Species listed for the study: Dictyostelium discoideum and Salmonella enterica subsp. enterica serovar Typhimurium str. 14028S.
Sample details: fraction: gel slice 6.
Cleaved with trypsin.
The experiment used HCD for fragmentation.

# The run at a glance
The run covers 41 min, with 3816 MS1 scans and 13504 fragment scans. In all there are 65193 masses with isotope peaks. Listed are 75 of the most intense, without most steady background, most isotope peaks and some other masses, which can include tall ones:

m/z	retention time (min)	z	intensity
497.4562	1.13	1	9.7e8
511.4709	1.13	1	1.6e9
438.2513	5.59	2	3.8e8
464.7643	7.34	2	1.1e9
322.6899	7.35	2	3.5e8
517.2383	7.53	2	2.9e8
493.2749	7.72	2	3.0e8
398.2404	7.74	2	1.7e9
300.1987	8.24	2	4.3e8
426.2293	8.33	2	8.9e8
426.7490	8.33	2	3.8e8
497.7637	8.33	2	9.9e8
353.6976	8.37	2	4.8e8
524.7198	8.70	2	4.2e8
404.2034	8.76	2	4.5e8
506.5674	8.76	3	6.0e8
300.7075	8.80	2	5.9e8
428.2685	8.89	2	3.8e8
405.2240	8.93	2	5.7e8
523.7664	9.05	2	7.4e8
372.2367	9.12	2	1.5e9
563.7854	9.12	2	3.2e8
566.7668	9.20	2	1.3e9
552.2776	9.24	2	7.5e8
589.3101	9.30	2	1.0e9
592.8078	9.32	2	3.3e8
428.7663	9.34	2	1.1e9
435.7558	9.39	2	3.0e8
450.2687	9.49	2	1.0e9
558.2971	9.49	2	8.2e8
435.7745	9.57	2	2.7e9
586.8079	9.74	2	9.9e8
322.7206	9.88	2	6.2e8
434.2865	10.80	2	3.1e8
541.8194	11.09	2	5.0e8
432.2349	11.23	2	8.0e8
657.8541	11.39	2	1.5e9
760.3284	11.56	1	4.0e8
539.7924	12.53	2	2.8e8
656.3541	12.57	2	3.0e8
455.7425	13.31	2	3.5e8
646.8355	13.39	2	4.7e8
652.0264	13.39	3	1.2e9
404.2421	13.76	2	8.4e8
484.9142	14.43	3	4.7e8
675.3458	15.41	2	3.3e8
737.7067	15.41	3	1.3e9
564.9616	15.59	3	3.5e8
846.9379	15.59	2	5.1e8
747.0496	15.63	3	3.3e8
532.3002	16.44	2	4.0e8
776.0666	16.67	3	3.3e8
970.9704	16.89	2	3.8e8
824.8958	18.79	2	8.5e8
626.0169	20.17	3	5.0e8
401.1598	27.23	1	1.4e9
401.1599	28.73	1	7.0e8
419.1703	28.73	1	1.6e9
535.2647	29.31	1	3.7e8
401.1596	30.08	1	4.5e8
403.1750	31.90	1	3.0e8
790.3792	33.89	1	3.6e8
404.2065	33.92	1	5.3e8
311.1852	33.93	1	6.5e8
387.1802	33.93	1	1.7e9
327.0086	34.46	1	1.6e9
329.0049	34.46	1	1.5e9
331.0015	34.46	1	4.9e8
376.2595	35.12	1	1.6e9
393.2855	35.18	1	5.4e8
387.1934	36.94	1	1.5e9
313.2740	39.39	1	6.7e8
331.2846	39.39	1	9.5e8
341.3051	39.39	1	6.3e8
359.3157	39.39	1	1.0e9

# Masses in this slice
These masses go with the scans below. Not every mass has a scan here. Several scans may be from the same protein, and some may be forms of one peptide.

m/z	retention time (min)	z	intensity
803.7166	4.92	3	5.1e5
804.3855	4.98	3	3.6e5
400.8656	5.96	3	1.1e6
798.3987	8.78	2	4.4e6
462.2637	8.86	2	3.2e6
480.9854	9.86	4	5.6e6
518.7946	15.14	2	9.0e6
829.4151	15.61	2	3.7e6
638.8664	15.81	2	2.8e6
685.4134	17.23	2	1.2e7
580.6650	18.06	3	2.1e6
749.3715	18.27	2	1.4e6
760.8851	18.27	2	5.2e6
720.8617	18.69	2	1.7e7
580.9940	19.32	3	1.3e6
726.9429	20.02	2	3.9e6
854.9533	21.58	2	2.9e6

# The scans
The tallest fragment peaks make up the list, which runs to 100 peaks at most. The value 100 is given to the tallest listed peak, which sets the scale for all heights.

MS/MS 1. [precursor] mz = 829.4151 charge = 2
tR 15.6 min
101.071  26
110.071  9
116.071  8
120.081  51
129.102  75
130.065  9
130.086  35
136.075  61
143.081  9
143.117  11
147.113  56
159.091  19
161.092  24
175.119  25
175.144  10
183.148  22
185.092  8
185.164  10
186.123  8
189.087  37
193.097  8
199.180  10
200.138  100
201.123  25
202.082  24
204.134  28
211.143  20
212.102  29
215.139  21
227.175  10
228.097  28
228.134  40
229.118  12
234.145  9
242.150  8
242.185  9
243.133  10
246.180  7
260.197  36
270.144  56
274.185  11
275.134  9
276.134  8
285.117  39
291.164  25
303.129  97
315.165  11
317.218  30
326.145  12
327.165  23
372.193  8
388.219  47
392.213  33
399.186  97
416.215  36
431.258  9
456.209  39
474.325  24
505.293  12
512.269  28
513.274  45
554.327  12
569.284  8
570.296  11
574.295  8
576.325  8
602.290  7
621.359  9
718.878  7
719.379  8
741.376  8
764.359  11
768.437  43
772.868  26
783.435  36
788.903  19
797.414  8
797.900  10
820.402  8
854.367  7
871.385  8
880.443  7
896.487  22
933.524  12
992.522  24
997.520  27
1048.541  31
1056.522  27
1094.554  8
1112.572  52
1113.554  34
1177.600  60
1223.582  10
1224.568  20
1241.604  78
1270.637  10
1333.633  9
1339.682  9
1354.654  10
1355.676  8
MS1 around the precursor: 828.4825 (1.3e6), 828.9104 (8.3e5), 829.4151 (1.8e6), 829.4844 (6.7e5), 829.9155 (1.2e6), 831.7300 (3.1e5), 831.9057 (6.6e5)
Candidates, best first:
  TSNIEDTQFM[+15.9949]TLLK at M+1 (prob. 99%)
Source protein: Coiled-coil domain-containing protein 86 (DDB_G0268762, Q55ET2)
Explained peaks: 147.113 = y1 | 260.197 = y2 | 474.325 = y4 | 621.359 = y5 | 768.437 = y6 | 896.487 = y7 | 997.520 = y8 | 1112.572 = y9 | 1241.604 = y10 | 189.087 = b2 | 303.129 = b3 | 416.215 = b4 | 129.102 = y1-18 | 130.086 = y1-17 | 242.185 = y2-18 | 1094.554 = y9-18 | 1177.600 = y10-64 | 1223.582 = y10-18 | 1224.568 = y10-17 | 285.117 = b3-18 | 399.186 = b4-17 | 871.385 = b8-18 | 1333.633 = b12-64 | 161.092 = a2 | 275.134 = a3 | 388.219 = a4 | 820.402 = p-17^2 | 315.165 = internal-SNI | 101.071 = imm(Q) | 120.081 = imm(F)

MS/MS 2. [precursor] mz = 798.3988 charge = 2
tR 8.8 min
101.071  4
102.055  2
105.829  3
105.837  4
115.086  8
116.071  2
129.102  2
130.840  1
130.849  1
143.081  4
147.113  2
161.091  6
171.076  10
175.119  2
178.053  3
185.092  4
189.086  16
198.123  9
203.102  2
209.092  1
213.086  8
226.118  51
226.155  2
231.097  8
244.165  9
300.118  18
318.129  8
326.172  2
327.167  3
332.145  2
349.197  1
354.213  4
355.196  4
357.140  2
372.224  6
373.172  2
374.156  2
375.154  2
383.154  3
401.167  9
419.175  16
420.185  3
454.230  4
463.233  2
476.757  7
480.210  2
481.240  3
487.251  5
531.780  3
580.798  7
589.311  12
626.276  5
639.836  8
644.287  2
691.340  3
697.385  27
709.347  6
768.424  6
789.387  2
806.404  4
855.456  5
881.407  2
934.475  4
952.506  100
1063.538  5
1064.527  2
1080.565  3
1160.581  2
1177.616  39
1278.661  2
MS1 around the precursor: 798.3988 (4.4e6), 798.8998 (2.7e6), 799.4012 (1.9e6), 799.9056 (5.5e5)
Candidates, best first:
  STETPQPSAPIDQPK (prob. 99%)
Source protein: Coiled-coil domain-containing protein 86 (DDB_G0268762, Q55ET2)
Explained peaks: 147.113 = y1 | 244.165 = y2 | 372.224 = y3 | 487.251 = y4 | 697.385 = y6 | 768.424 = y7 | 855.456 = y8 | 952.506 = y9 | 476.757 = y9^2 | 1080.565 = y10 | 1177.616 = y11 | 589.311 = y11^2 | 1278.661 = y12 | 639.836 = y12^2 | 189.086 = b2 | 318.129 = b3 | 419.175 = b4 | 644.287 = b6 | 129.102 = y1-18 | 226.155 = y2-18 | 354.213 = y3-18 | 355.196 = y3-17 | 1063.538 = y10-17 | 531.780 = y10-18^2 | 1160.581 = y11-17 | 580.798 = y11-17^2 | 171.076 = b2-18 | 300.118 = b3-18 | 401.167 = b4-18 | 626.276 = b6-18 | 161.091 = a2 | 789.387 = p-18^2 | 185.092 = internal-PS | 198.123 = internal-PQ-28 | 203.102 = internal-TE-28 | 213.086 = internal-TE-18 | 226.118 = internal-PQ | 231.097 = internal-TE | 326.172 = internal-PID | 327.167 = internal-TPQ | 332.145 = internal-TET | 454.230 = internal-PIDQ | 481.240 = internal-PQPSA | 101.071 = imm(Q) | 102.055 = imm(E)

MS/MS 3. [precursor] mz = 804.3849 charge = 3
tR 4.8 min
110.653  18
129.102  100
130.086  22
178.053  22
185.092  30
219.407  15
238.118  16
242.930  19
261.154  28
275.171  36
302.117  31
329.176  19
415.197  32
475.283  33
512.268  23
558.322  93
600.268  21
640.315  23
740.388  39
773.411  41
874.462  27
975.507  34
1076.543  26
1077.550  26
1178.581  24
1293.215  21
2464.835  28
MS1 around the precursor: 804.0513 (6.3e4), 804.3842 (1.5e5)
Candidates, best first:
  AKEEQNNDTTTTTTTNTPTVNK at M+2 (prob. 90%)
Source protein: Coiled-coil domain-containing protein 86 (DDB_G0268762, Q55ET2)
Explained peaks: 261.154 = y2 | 558.322 = y5 | 773.411 = y7 | 874.462 = y8 | 975.507 = y9 | 1076.543 = y10 | 329.176 = b3 | 129.102 = y1-18 | 130.086 = y1-17 | 1077.550 = y10 M+1

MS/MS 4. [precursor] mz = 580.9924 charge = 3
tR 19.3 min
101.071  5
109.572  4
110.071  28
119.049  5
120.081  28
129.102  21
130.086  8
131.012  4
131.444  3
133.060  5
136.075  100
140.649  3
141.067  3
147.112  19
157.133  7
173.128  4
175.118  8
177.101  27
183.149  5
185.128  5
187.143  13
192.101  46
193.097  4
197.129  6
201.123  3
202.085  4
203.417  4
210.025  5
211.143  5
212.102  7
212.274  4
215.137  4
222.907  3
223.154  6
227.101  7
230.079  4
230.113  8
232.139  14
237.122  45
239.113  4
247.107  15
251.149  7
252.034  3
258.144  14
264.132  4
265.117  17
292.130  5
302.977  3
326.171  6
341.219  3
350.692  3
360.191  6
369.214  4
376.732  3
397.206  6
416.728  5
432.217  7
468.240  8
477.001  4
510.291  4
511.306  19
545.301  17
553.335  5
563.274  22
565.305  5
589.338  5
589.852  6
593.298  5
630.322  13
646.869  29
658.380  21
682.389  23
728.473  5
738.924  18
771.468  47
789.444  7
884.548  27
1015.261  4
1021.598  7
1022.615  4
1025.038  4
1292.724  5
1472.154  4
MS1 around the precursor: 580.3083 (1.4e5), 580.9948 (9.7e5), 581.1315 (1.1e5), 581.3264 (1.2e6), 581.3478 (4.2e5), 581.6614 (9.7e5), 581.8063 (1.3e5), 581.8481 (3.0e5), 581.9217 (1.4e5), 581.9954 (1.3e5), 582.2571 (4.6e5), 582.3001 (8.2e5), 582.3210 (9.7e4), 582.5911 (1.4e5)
Candidates, best first:
  YTLAN[+0.9840]GVHIILLAEGR (prob. 80%)
Source protein: Adenosylhomocysteinase (sahA, P10819), if the peptide is right
Explained peaks: 175.118 = y1 | 232.139 = y2 | 432.217 = y4 | 545.301 = y5 | 658.380 = y6 | 771.468 = y7 | 884.548 = y8 | 1021.598 = y9 | 511.306 = y9^2 | 1292.724 = y12 | 646.869 = y12^2 | 682.389 = y13^2 | 738.924 = y14^2 | 789.444 = y15^2 | 265.117 = b2 | 247.107 = b2-18 | 360.191 = b3-18 | 237.122 = a2 | 157.133 = internal-LA-28 | 185.128 = internal-LA | 187.143 = internal-TL-28 | 197.129 = internal-TL-18 | 215.137 = internal-TL | 223.154 = internal-HI-28 | 251.149 = internal-HI | 110.071 = imm(H) | 136.075 = imm(Y)

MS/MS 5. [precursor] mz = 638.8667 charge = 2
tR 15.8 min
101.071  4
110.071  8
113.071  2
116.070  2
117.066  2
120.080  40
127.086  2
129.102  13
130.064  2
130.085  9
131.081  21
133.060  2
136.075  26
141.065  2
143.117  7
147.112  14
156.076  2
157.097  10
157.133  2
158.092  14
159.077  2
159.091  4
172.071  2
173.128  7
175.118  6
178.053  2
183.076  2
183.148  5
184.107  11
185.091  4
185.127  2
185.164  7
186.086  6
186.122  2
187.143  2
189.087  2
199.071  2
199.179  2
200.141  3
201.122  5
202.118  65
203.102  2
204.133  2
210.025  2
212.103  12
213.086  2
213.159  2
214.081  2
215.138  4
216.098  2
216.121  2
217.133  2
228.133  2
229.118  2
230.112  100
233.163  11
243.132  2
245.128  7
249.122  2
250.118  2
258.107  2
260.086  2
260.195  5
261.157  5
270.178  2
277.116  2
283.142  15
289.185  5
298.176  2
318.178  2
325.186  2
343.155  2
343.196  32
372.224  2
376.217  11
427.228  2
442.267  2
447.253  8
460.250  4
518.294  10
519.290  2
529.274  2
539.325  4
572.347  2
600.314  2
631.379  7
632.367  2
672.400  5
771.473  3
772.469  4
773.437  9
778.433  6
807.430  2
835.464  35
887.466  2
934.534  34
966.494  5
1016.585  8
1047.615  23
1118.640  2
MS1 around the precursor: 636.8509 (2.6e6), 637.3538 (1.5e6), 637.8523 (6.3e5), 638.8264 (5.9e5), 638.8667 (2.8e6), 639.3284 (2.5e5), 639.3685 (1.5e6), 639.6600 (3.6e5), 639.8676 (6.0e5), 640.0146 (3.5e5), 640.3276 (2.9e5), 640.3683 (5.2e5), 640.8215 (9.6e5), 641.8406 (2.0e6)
Candidates, best first:
  [+57.0215]-TAIVGFIAASAAK (prob. 80%)
Source protein: Probable flavin-containing monoamine oxidase A (maoA, Q54IT3), if the peptide is right
Explained peaks: 147.112 = y1 | 289.185 = y3 | 376.217 = y4 | 447.253 = y5 | 518.294 = y6 | 631.379 = y7 | 778.433 = y8 | 835.464 = y9 | 934.534 = y10 | 1047.615 = y11 | 1118.640 = y12 | 159.077 = b1 | 230.112 = b2 | 343.196 = b3 | 442.267 = b4 | 129.102 = y1-18 | 130.085 = y1-17 | 200.141 = y2-18 | 201.122 = y2-17 | 212.103 = b2-18 | 325.186 = b3-18 | 131.081 = a1 | 202.118 = a2 | 157.097 = internal-VG | 157.133 = internal-AI-28 | 185.127 = internal-AI | 185.164 = internal-IV-28 | 213.159 = internal-IV | 233.163 = internal-FI-28 | 261.157 = internal-FI | 270.178 = internal-IVG | 318.178 = internal-GFI | 120.080 = imm(F)

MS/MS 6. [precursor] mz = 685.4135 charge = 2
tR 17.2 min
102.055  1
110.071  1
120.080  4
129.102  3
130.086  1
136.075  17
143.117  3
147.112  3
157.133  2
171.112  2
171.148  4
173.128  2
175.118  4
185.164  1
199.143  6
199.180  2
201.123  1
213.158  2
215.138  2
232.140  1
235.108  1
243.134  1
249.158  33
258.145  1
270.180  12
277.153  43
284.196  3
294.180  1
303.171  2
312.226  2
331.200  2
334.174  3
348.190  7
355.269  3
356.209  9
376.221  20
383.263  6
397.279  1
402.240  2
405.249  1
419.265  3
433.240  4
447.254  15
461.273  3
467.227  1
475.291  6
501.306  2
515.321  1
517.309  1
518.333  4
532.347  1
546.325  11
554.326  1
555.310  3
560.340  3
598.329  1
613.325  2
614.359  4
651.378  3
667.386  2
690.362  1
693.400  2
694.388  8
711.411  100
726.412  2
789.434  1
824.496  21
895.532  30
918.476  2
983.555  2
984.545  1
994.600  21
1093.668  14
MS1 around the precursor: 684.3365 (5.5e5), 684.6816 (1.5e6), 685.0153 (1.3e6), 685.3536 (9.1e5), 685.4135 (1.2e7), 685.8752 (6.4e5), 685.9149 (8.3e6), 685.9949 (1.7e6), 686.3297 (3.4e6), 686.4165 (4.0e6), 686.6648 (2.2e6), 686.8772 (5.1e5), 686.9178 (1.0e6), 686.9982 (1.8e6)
Candidates, best first:
  YIVVAIPPTLAGR (prob. 99%)
Source protein: Probable flavin-containing monoamine oxidase A (maoA, Q54IT3)
Explained peaks: 175.118 = y1 | 232.140 = y2 | 517.309 = y5 | 614.359 = y6 | 711.411 = y7 | 356.209 = y7^2 | 824.496 = y8 | 895.532 = y9 | 994.600 = y10 | 1093.668 = y11 | 277.153 = b2 | 376.221 = b3 | 475.291 = b4 | 546.325 = b5 | 693.400 = y7-18 | 694.388 = y7-17 | 249.158 = a2 | 518.333 = a5 | 143.117 = internal-VA-28 | 171.112 = internal-VA | 171.148 = internal-VV-28 | 185.164 = internal-IV-28 | 199.143 = internal-VV | 213.158 = internal-IV | 215.138 = internal-TL | 270.180 = internal-VVA | 284.196 = internal-VAI | 312.226 = internal-IVV | 383.263 = internal-IVVA | 136.075 = imm(Y)

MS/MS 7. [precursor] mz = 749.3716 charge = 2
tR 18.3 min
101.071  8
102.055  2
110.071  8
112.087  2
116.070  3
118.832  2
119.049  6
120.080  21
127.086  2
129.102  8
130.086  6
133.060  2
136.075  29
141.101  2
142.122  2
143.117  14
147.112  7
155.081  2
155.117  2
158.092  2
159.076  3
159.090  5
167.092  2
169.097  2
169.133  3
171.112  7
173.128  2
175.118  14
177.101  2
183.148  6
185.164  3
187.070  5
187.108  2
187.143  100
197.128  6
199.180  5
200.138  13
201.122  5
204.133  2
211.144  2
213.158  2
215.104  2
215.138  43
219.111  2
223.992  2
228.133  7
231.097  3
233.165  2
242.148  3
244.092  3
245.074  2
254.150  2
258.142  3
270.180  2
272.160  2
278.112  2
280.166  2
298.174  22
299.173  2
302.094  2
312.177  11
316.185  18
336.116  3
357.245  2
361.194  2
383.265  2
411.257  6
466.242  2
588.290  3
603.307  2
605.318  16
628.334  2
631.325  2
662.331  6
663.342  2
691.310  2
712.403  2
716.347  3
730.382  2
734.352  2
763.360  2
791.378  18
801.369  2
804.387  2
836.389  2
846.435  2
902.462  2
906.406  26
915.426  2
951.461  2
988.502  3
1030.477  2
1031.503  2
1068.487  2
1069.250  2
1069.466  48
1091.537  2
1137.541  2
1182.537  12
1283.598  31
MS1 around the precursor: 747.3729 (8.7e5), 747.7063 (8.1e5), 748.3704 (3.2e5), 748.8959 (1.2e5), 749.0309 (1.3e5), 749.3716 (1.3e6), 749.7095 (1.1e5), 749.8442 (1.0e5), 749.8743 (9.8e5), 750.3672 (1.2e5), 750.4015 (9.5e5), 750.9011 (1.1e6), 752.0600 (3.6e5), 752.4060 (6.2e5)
Candidates, best first:
  TITIYD[+57.0215]EPFWR (prob. 45%)
  TITIYDE[+57.0215]PFWR (prob. 30%)
The peaks do not settle the modification site.
Source protein: Probable flavin-containing monoamine oxidase A (maoA, Q54IT3), if the peptide is right
Explained peaks for the leading candidate: 175.118 = y1 | 361.194 = y2 | 605.318 = y4 | 734.352 = y5 | 906.406 = y6 | 1069.466 = y7 | 1283.598 = y9 | 215.138 = b2 | 316.185 = b3 | 1137.541 = b9 | 158.092 = y1-17 | 588.290 = y4-17 | 716.347 = y5-18 | 197.128 = b2-18 | 298.174 = b3-18 | 411.257 = b4-18 | 187.143 = a2 | 302.094 = internal-D[+57.0215]E | 336.116 = internal-YD[+57.0215] | 102.055 = imm(E) | 112.087 = imm(R-17) | 120.080 = imm(F) | 136.075 = imm(Y) | 159.090 = imm(W)

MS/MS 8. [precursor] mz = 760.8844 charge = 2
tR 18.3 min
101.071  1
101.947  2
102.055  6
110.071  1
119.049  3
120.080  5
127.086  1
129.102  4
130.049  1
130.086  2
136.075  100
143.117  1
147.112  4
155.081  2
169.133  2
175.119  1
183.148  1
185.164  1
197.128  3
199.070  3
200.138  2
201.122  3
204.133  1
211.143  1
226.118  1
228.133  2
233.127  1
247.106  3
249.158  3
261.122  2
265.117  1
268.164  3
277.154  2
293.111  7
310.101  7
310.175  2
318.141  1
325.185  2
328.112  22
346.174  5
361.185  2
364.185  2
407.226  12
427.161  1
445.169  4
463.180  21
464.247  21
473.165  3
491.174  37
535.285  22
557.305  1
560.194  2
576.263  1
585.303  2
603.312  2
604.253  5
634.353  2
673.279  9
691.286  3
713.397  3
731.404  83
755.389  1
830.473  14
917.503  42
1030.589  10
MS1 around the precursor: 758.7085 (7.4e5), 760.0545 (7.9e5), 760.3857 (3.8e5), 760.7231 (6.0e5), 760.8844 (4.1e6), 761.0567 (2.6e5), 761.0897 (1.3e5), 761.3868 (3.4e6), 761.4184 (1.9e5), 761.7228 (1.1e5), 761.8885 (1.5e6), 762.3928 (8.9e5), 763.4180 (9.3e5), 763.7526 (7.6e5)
Candidates, best first:
  [-17.0265]-QSEYLSVPVAGPYK (prob. 99%)
Source protein: Adenosylhomocysteinase (sahA, P10819)
Explained peaks: 147.112 = y1 | 310.175 = y2 | 407.226 = y3 | 464.247 = y4 | 535.285 = y5 | 634.353 = y6 | 731.404 = y7 | 830.473 = y8 | 917.503 = y9 | 1030.589 = y10 | 199.070 = b2 | 328.112 = b3 | 491.174 = b4 | 604.253 = b5 | 691.286 = b6 | 129.102 = y1-18 | 130.086 = y1-17 | 310.101 = b3-18 | 473.165 = b4-18 | 673.279 = b6-18 | 463.180 = a4 | 576.263 = a5 | 127.086 = internal-GP-28 | 155.081 = internal-GP | 169.133 = internal-VP-28 | 197.128 = internal-VP | 201.122 = internal-LS | 226.118 = internal-AGP | 228.133 = internal-VAG | 233.127 = internal-PY-28 | 249.158 = internal-YL-28 | 261.122 = internal-PY | 265.117 = internal-EY-28 | 268.164 = internal-PVA | 277.154 = internal-YL | 293.111 = internal-EY | 318.141 = internal-GPY | 325.185 = internal-PVAG | 346.174 = internal-YLS-18 | 364.185 = internal-YLS | 585.303 = internal-PVAGPY | 101.071 = imm(Q) | 102.055 = imm(E) | 136.075 = imm(Y)

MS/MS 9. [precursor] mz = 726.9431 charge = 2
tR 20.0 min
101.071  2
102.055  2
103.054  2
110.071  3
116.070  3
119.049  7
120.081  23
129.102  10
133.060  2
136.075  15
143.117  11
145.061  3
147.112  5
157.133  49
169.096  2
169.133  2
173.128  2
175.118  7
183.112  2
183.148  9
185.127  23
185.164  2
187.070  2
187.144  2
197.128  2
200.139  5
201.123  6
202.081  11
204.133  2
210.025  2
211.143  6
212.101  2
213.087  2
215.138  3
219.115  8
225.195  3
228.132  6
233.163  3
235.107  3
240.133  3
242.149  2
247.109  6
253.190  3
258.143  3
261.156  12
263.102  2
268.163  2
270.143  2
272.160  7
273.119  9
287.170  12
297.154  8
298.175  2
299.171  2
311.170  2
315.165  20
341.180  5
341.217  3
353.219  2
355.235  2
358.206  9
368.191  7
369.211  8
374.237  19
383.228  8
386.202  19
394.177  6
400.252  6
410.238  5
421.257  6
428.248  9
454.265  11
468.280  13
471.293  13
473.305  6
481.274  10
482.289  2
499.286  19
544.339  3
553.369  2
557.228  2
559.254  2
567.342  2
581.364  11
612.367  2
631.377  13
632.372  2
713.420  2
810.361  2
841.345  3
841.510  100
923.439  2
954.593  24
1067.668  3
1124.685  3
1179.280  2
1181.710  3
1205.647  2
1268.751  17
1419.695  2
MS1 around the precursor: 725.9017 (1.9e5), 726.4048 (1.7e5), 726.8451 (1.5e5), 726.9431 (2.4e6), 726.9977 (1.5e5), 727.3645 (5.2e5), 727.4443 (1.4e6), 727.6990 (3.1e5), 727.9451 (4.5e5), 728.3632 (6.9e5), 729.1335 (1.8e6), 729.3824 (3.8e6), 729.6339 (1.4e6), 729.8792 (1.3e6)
Candidates, best first:
  AISGGLLPISAVLGGK (prob. 99%)
Source protein: Probable ornithine aminotransferase (oatA, Q54JP5)
Explained peaks: 147.112 = y1 | 204.133 = y2 | 261.156 = y3 | 374.237 = y4 | 473.305 = y5 | 544.339 = y6 | 631.377 = y7 | 841.510 = y9 | 421.257 = y9^2 | 954.593 = y10 | 1067.668 = y11 | 1124.685 = y12 | 1181.710 = y13 | 1268.751 = y14 | 185.127 = b2 | 272.160 = b3 | 386.202 = b5 | 499.286 = b6 | 612.367 = b7 | 129.102 = y1-18 | 311.170 = b4-18 | 368.191 = b5-18 | 481.274 = b6-18 | 157.133 = a2 | 358.206 = a5 | 471.293 = a6 | 145.061 = internal-SG | 173.128 = internal-IS-28 | 183.112 = internal-IS-18 | 183.148 = internal-LP-28 | 201.123 = internal-IS | 202.081 = internal-SGG | 211.143 = internal-LP | 228.132 = internal-GGL | 240.133 = internal-ISG-18 | 258.143 = internal-ISG | 298.175 = internal-PIS | 315.165 = internal-ISGG | 341.217 = internal-GGLL | 369.211 = internal-PISA | 468.280 = internal-PISAV | 581.364 = internal-PISAVL

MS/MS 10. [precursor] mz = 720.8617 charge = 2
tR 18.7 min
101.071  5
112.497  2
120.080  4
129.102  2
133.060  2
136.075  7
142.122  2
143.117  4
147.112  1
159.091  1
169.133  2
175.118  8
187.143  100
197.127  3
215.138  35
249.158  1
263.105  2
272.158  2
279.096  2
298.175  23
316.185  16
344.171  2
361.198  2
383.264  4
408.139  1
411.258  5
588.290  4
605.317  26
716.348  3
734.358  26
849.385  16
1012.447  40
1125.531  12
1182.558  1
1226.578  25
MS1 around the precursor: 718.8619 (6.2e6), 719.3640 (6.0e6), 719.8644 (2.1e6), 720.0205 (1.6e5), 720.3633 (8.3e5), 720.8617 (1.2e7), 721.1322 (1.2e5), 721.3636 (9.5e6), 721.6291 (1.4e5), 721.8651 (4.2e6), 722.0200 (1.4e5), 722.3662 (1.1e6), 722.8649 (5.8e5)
Candidates, best first:
  TITIYDEPFWR (prob. 99%)
Source protein: Probable flavin-containing monoamine oxidase A (maoA, Q54IT3)
Explained peaks: 175.118 = y1 | 361.198 = y2 | 605.317 = y4 | 734.358 = y5 | 849.385 = y6 | 1012.447 = y7 | 1125.531 = y8 | 1226.578 = y9 | 215.138 = b2 | 316.185 = b3 | 344.171 = y2-17 | 588.290 = y4-17 | 716.348 = y5-18 | 197.127 = b2-18 | 298.175 = b3-18 | 411.258 = b4-18 | 187.143 = a2 | 279.096 = internal-YD | 408.139 = internal-YDE | 120.080 = imm(F) | 136.075 = imm(Y) | 159.091 = imm(W)

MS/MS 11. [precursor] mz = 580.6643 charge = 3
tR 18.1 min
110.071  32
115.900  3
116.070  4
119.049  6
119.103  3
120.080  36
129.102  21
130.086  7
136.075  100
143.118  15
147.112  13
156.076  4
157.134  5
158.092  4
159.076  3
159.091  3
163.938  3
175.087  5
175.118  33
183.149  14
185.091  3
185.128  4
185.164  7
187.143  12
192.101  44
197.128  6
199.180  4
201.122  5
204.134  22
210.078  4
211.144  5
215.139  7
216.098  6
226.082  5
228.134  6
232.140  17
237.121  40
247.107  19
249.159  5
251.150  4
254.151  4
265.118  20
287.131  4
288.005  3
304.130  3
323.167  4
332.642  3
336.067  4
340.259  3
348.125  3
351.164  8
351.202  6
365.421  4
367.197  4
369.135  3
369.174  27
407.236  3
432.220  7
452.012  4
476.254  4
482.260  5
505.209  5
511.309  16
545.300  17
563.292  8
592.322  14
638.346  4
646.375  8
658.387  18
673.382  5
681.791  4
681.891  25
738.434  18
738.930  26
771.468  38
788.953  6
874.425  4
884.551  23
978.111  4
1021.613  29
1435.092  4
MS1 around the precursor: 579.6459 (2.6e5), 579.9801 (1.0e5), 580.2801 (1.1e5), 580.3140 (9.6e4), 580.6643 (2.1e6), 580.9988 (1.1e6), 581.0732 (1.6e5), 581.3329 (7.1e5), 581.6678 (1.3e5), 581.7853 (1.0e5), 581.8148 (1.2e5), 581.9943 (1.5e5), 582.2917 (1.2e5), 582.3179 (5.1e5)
Candidates, best first:
  YTLANGVHIILLAEGR (prob. 99%)
Source protein: Adenosylhomocysteinase (sahA, P10819)
Explained peaks: 175.118 = y1 | 232.140 = y2 | 432.220 = y4 | 545.300 = y5 | 658.387 = y6 | 771.468 = y7 | 884.551 = y8 | 1021.613 = y9 | 511.309 = y9^2 | 646.375 = y12^2 | 681.891 = y13^2 | 738.434 = y14^2 | 788.953 = y15^2 | 265.118 = b2 | 158.092 = y1-17 | 673.382 = y13-17^2 | 247.107 = b2-18 | 476.254 = b9-18^2 | 237.121 = a2 | 157.134 = internal-LA-28 | 185.128 = internal-LA | 187.143 = internal-TL-28 | 197.128 = internal-TL-18 | 215.139 = internal-TL | 251.150 = internal-HI | 340.259 = internal-IIL | 407.236 = internal-GVHI | 110.071 = imm(H) | 136.075 = imm(Y) | 738.930 = y14^2 M+1

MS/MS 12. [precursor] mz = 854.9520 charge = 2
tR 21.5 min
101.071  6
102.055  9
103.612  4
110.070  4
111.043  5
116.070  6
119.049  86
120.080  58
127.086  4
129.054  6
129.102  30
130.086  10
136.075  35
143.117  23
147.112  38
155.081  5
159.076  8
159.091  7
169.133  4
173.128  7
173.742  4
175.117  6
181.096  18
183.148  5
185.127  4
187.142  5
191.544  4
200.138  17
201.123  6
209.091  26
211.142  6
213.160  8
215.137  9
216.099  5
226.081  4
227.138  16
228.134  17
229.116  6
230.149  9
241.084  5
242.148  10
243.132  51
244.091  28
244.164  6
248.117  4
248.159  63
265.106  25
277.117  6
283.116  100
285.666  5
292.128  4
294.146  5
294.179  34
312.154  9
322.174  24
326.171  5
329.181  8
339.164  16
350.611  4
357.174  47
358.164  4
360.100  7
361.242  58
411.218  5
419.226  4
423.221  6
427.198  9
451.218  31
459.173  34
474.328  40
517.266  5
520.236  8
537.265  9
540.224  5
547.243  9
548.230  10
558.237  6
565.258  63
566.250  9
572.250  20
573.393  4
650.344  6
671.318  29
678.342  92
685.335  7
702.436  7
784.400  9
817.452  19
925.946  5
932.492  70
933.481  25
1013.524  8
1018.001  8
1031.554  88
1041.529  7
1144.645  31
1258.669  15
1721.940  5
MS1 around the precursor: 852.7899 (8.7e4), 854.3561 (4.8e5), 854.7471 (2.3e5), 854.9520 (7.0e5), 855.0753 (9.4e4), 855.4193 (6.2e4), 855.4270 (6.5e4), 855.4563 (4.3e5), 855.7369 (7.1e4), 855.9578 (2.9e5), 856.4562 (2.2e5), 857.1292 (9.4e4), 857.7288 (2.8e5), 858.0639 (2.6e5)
Candidates, best first:
  [-17.0265]-QPIENIVDDEVIITK (prob. 99%)
Source protein: Coiled-coil domain-containing protein 86 (DDB_G0268762, Q55ET2)
Explained peaks: 147.112 = y1 | 248.159 = y2 | 361.242 = y3 | 474.328 = y4 | 573.393 = y5 | 702.436 = y6 | 817.452 = y7 | 932.492 = y8 | 1031.554 = y9 | 1144.645 = y10 | 1258.669 = y11 | 209.091 = b2 | 322.174 = b3 | 451.218 = b4 | 565.258 = b5 | 678.342 = b6 | 129.102 = y1-18 | 130.086 = y1-17 | 230.149 = y2-18 | 547.243 = b5-18 | 548.230 = b5-17 | 181.096 = a2 | 294.179 = a3 | 423.221 = a4 | 537.265 = a5 | 650.344 = a6 | 183.148 = internal-PI-28 | 187.142 = internal-IT-28 | 200.138 = internal-NI-28 | 201.123 = internal-EV-28 | 211.142 = internal-PI | 213.160 = internal-IV | 215.137 = internal-IT | 226.081 = internal-EN-18 | 228.134 = internal-NI | 229.116 = internal-EV | 243.132 = internal-IE | 244.091 = internal-EN | 339.164 = internal-IEN-18 | 357.174 = internal-IEN | 360.100 = internal-DDE | 459.173 = internal-VDDE | 101.071 = imm(Q) | 102.055 = imm(E)

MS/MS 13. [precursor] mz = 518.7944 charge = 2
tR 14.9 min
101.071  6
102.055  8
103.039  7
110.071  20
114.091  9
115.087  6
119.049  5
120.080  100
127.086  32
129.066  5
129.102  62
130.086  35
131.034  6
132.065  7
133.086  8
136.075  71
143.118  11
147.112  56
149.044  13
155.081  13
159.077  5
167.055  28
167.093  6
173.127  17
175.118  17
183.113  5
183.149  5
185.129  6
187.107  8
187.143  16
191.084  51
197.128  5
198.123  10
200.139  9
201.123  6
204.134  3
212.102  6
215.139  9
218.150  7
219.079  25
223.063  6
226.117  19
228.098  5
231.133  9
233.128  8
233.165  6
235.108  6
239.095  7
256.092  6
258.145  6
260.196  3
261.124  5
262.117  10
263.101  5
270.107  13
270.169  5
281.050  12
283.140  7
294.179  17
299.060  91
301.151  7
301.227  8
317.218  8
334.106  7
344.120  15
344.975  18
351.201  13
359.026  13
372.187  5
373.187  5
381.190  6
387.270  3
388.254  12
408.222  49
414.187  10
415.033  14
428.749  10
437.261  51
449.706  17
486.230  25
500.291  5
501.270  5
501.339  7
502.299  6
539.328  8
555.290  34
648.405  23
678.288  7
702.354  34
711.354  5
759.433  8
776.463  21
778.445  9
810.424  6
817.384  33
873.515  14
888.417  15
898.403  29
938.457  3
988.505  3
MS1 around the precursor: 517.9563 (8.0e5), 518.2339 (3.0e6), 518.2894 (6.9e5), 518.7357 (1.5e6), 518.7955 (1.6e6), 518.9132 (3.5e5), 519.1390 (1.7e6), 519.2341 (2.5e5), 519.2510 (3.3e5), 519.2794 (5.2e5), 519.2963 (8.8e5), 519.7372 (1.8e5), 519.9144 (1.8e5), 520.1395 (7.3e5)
Candidates, best first:
  YPQFLAGIK (prob. 99%)
Source protein: Adenosylhomocysteinase (sahA, P10819)
Explained peaks: 147.112 = y1 | 260.196 = y2 | 317.218 = y3 | 388.254 = y4 | 501.339 = y5 | 648.405 = y6 | 776.463 = y7 | 873.515 = y8 | 437.261 = y8^2 | 261.124 = b2 | 129.102 = y1-18 | 130.086 = y1-17 | 759.433 = y7-17 | 428.749 = y8-17^2 | 702.354 = b6-18 | 233.128 = a2 | 373.187 = internal-PQF | 101.071 = imm(Q) | 120.080 = imm(F) | 136.075 = imm(Y)

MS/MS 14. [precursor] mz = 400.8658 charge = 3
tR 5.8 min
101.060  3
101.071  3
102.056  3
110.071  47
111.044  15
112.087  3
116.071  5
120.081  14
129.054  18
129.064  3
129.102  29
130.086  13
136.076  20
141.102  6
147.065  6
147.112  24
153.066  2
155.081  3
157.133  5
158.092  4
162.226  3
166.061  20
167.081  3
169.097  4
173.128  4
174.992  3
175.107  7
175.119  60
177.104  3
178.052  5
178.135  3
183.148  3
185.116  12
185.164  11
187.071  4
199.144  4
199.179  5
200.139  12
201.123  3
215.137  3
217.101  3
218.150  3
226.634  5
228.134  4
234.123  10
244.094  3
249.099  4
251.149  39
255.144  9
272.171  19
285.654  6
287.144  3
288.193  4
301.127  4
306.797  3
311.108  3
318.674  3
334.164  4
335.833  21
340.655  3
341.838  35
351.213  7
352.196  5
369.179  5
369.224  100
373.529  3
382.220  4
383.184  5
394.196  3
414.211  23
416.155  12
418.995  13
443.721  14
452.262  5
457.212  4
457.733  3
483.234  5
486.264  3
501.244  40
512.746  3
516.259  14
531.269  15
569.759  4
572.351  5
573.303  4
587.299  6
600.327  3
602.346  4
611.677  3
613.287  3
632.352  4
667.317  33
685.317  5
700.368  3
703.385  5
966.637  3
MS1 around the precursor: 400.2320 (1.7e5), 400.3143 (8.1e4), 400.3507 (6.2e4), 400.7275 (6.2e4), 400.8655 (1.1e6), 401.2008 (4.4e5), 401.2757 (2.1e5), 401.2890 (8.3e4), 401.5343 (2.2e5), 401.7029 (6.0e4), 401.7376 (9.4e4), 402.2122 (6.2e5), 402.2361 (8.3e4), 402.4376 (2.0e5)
Candidates, best first:
  IHYSPSM[+15.9949]PPR (prob. 99%)
Source protein: Probable flavin-containing monoamine oxidase A (maoA, Q54IT3)
Explained peaks: 175.119 = y1 | 272.171 = y2 | 369.224 = y3 | 185.116 = y3^2 | 516.259 = y4 | 394.196 = y7^2 | 251.149 = b2 | 414.211 = b3 | 501.244 = b4 | 158.092 = y1-17 | 255.144 = y2-17 | 351.213 = y3-18 | 352.196 = y3-17 | 452.262 = y4-64 | 483.234 = b4-18 | 667.317 = b6-18 | 334.164 = b6-18^2 | 301.127 = internal-HY | 110.071 = imm(H) | 112.087 = imm(R-17) | 136.076 = imm(Y)

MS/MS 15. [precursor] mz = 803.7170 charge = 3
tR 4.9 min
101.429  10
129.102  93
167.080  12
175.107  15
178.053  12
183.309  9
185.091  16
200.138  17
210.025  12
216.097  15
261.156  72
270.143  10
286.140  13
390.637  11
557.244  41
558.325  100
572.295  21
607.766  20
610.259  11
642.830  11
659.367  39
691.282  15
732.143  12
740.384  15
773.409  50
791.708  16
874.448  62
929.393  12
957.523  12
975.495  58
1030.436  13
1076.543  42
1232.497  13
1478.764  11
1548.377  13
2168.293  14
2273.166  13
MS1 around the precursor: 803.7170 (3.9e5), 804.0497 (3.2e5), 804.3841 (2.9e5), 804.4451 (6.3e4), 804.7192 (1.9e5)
Candidates, best first:
  AKEEQNNDTTTTTTTNTPTVNK (prob. 90%)
Source protein: Coiled-coil domain-containing protein 86 (DDB_G0268762, Q55ET2)
Explained peaks: 261.156 = y2 | 558.325 = y5 | 659.367 = y6 | 773.409 = y7 | 874.448 = y8 | 975.495 = y9 | 1076.543 = y10 | 200.138 = b2 | 929.393 = b8 | 1030.436 = b9 | 129.102 = y1-18 | 557.244 = b10-18^2 | 607.766 = b11-18^2 | 216.097 = internal-TN

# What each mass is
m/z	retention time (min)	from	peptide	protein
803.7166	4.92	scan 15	AKEEQNNDTTTTTTTNTPTVNK	Coiled-coil domain-containing protein 86 (Q55ET2)
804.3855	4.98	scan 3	AKEEQNNDTTTTTTTNTPTVNK at M+2	Coiled-coil domain-containing protein 86 (Q55ET2)
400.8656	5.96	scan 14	IHYSPSM[+15.9949]PPR	maoA
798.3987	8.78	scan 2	STETPQPSAPIDQPK	Coiled-coil domain-containing protein 86 (Q55ET2)
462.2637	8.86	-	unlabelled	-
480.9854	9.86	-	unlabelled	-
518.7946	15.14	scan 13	YPQFLAGIK	sahA
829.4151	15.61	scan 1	TSNIEDTQFM[+15.9949]TLLK at M+1	Coiled-coil domain-containing protein 86 (Q55ET2)
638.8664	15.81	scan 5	[+57.0215]-TAIVGFIAASAAK (uncertain)	maoA, if the peptide is right
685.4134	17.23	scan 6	YIVVAIPPTLAGR	maoA
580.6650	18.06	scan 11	YTLANGVHIILLAEGR	sahA
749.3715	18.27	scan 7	TITIYD[+57.0215]EPFWR (only a guess)	maoA, if the peptide is right
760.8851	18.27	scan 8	[-17.0265]-QSEYLSVPVAGPYK	sahA
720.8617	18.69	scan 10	TITIYDEPFWR	maoA
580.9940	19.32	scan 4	YTLAN[+0.9840]GVHIILLAEGR (uncertain)	sahA, if the peptide is right
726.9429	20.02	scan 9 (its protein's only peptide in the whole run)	AISGGLLPISAVLGGK	oatA (rests on one peptide)
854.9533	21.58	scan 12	[-17.0265]-QPIENIVDDEVIITK	Coiled-coil domain-containing protein 86 (Q55ET2)

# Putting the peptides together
- Scans 1, 2, 3, 12 and 15: 4 peptides of Coiled-coil domain-containing protein 86 (DDB_G0268762, Q55ET2). These scans cover residues 7-20, 78-92, 112-126 and 144-165 of its 281 residues.
- Scans 6, 10 and 14: 3 peptides of Probable flavin-containing monoamine oxidase A (maoA, Q54IT3). These scans cover residues 259-281 and 297-307 of its 456 residues. Scans 5 and 7 may belong here too.
- Scans 8, 11 and 13: 3 peptides of Adenosylhomocysteinase (sahA, P10819). These scans cover residues 143-151, 327-342 and 412-425 of its 431 residues. Scan 4 may belong here too.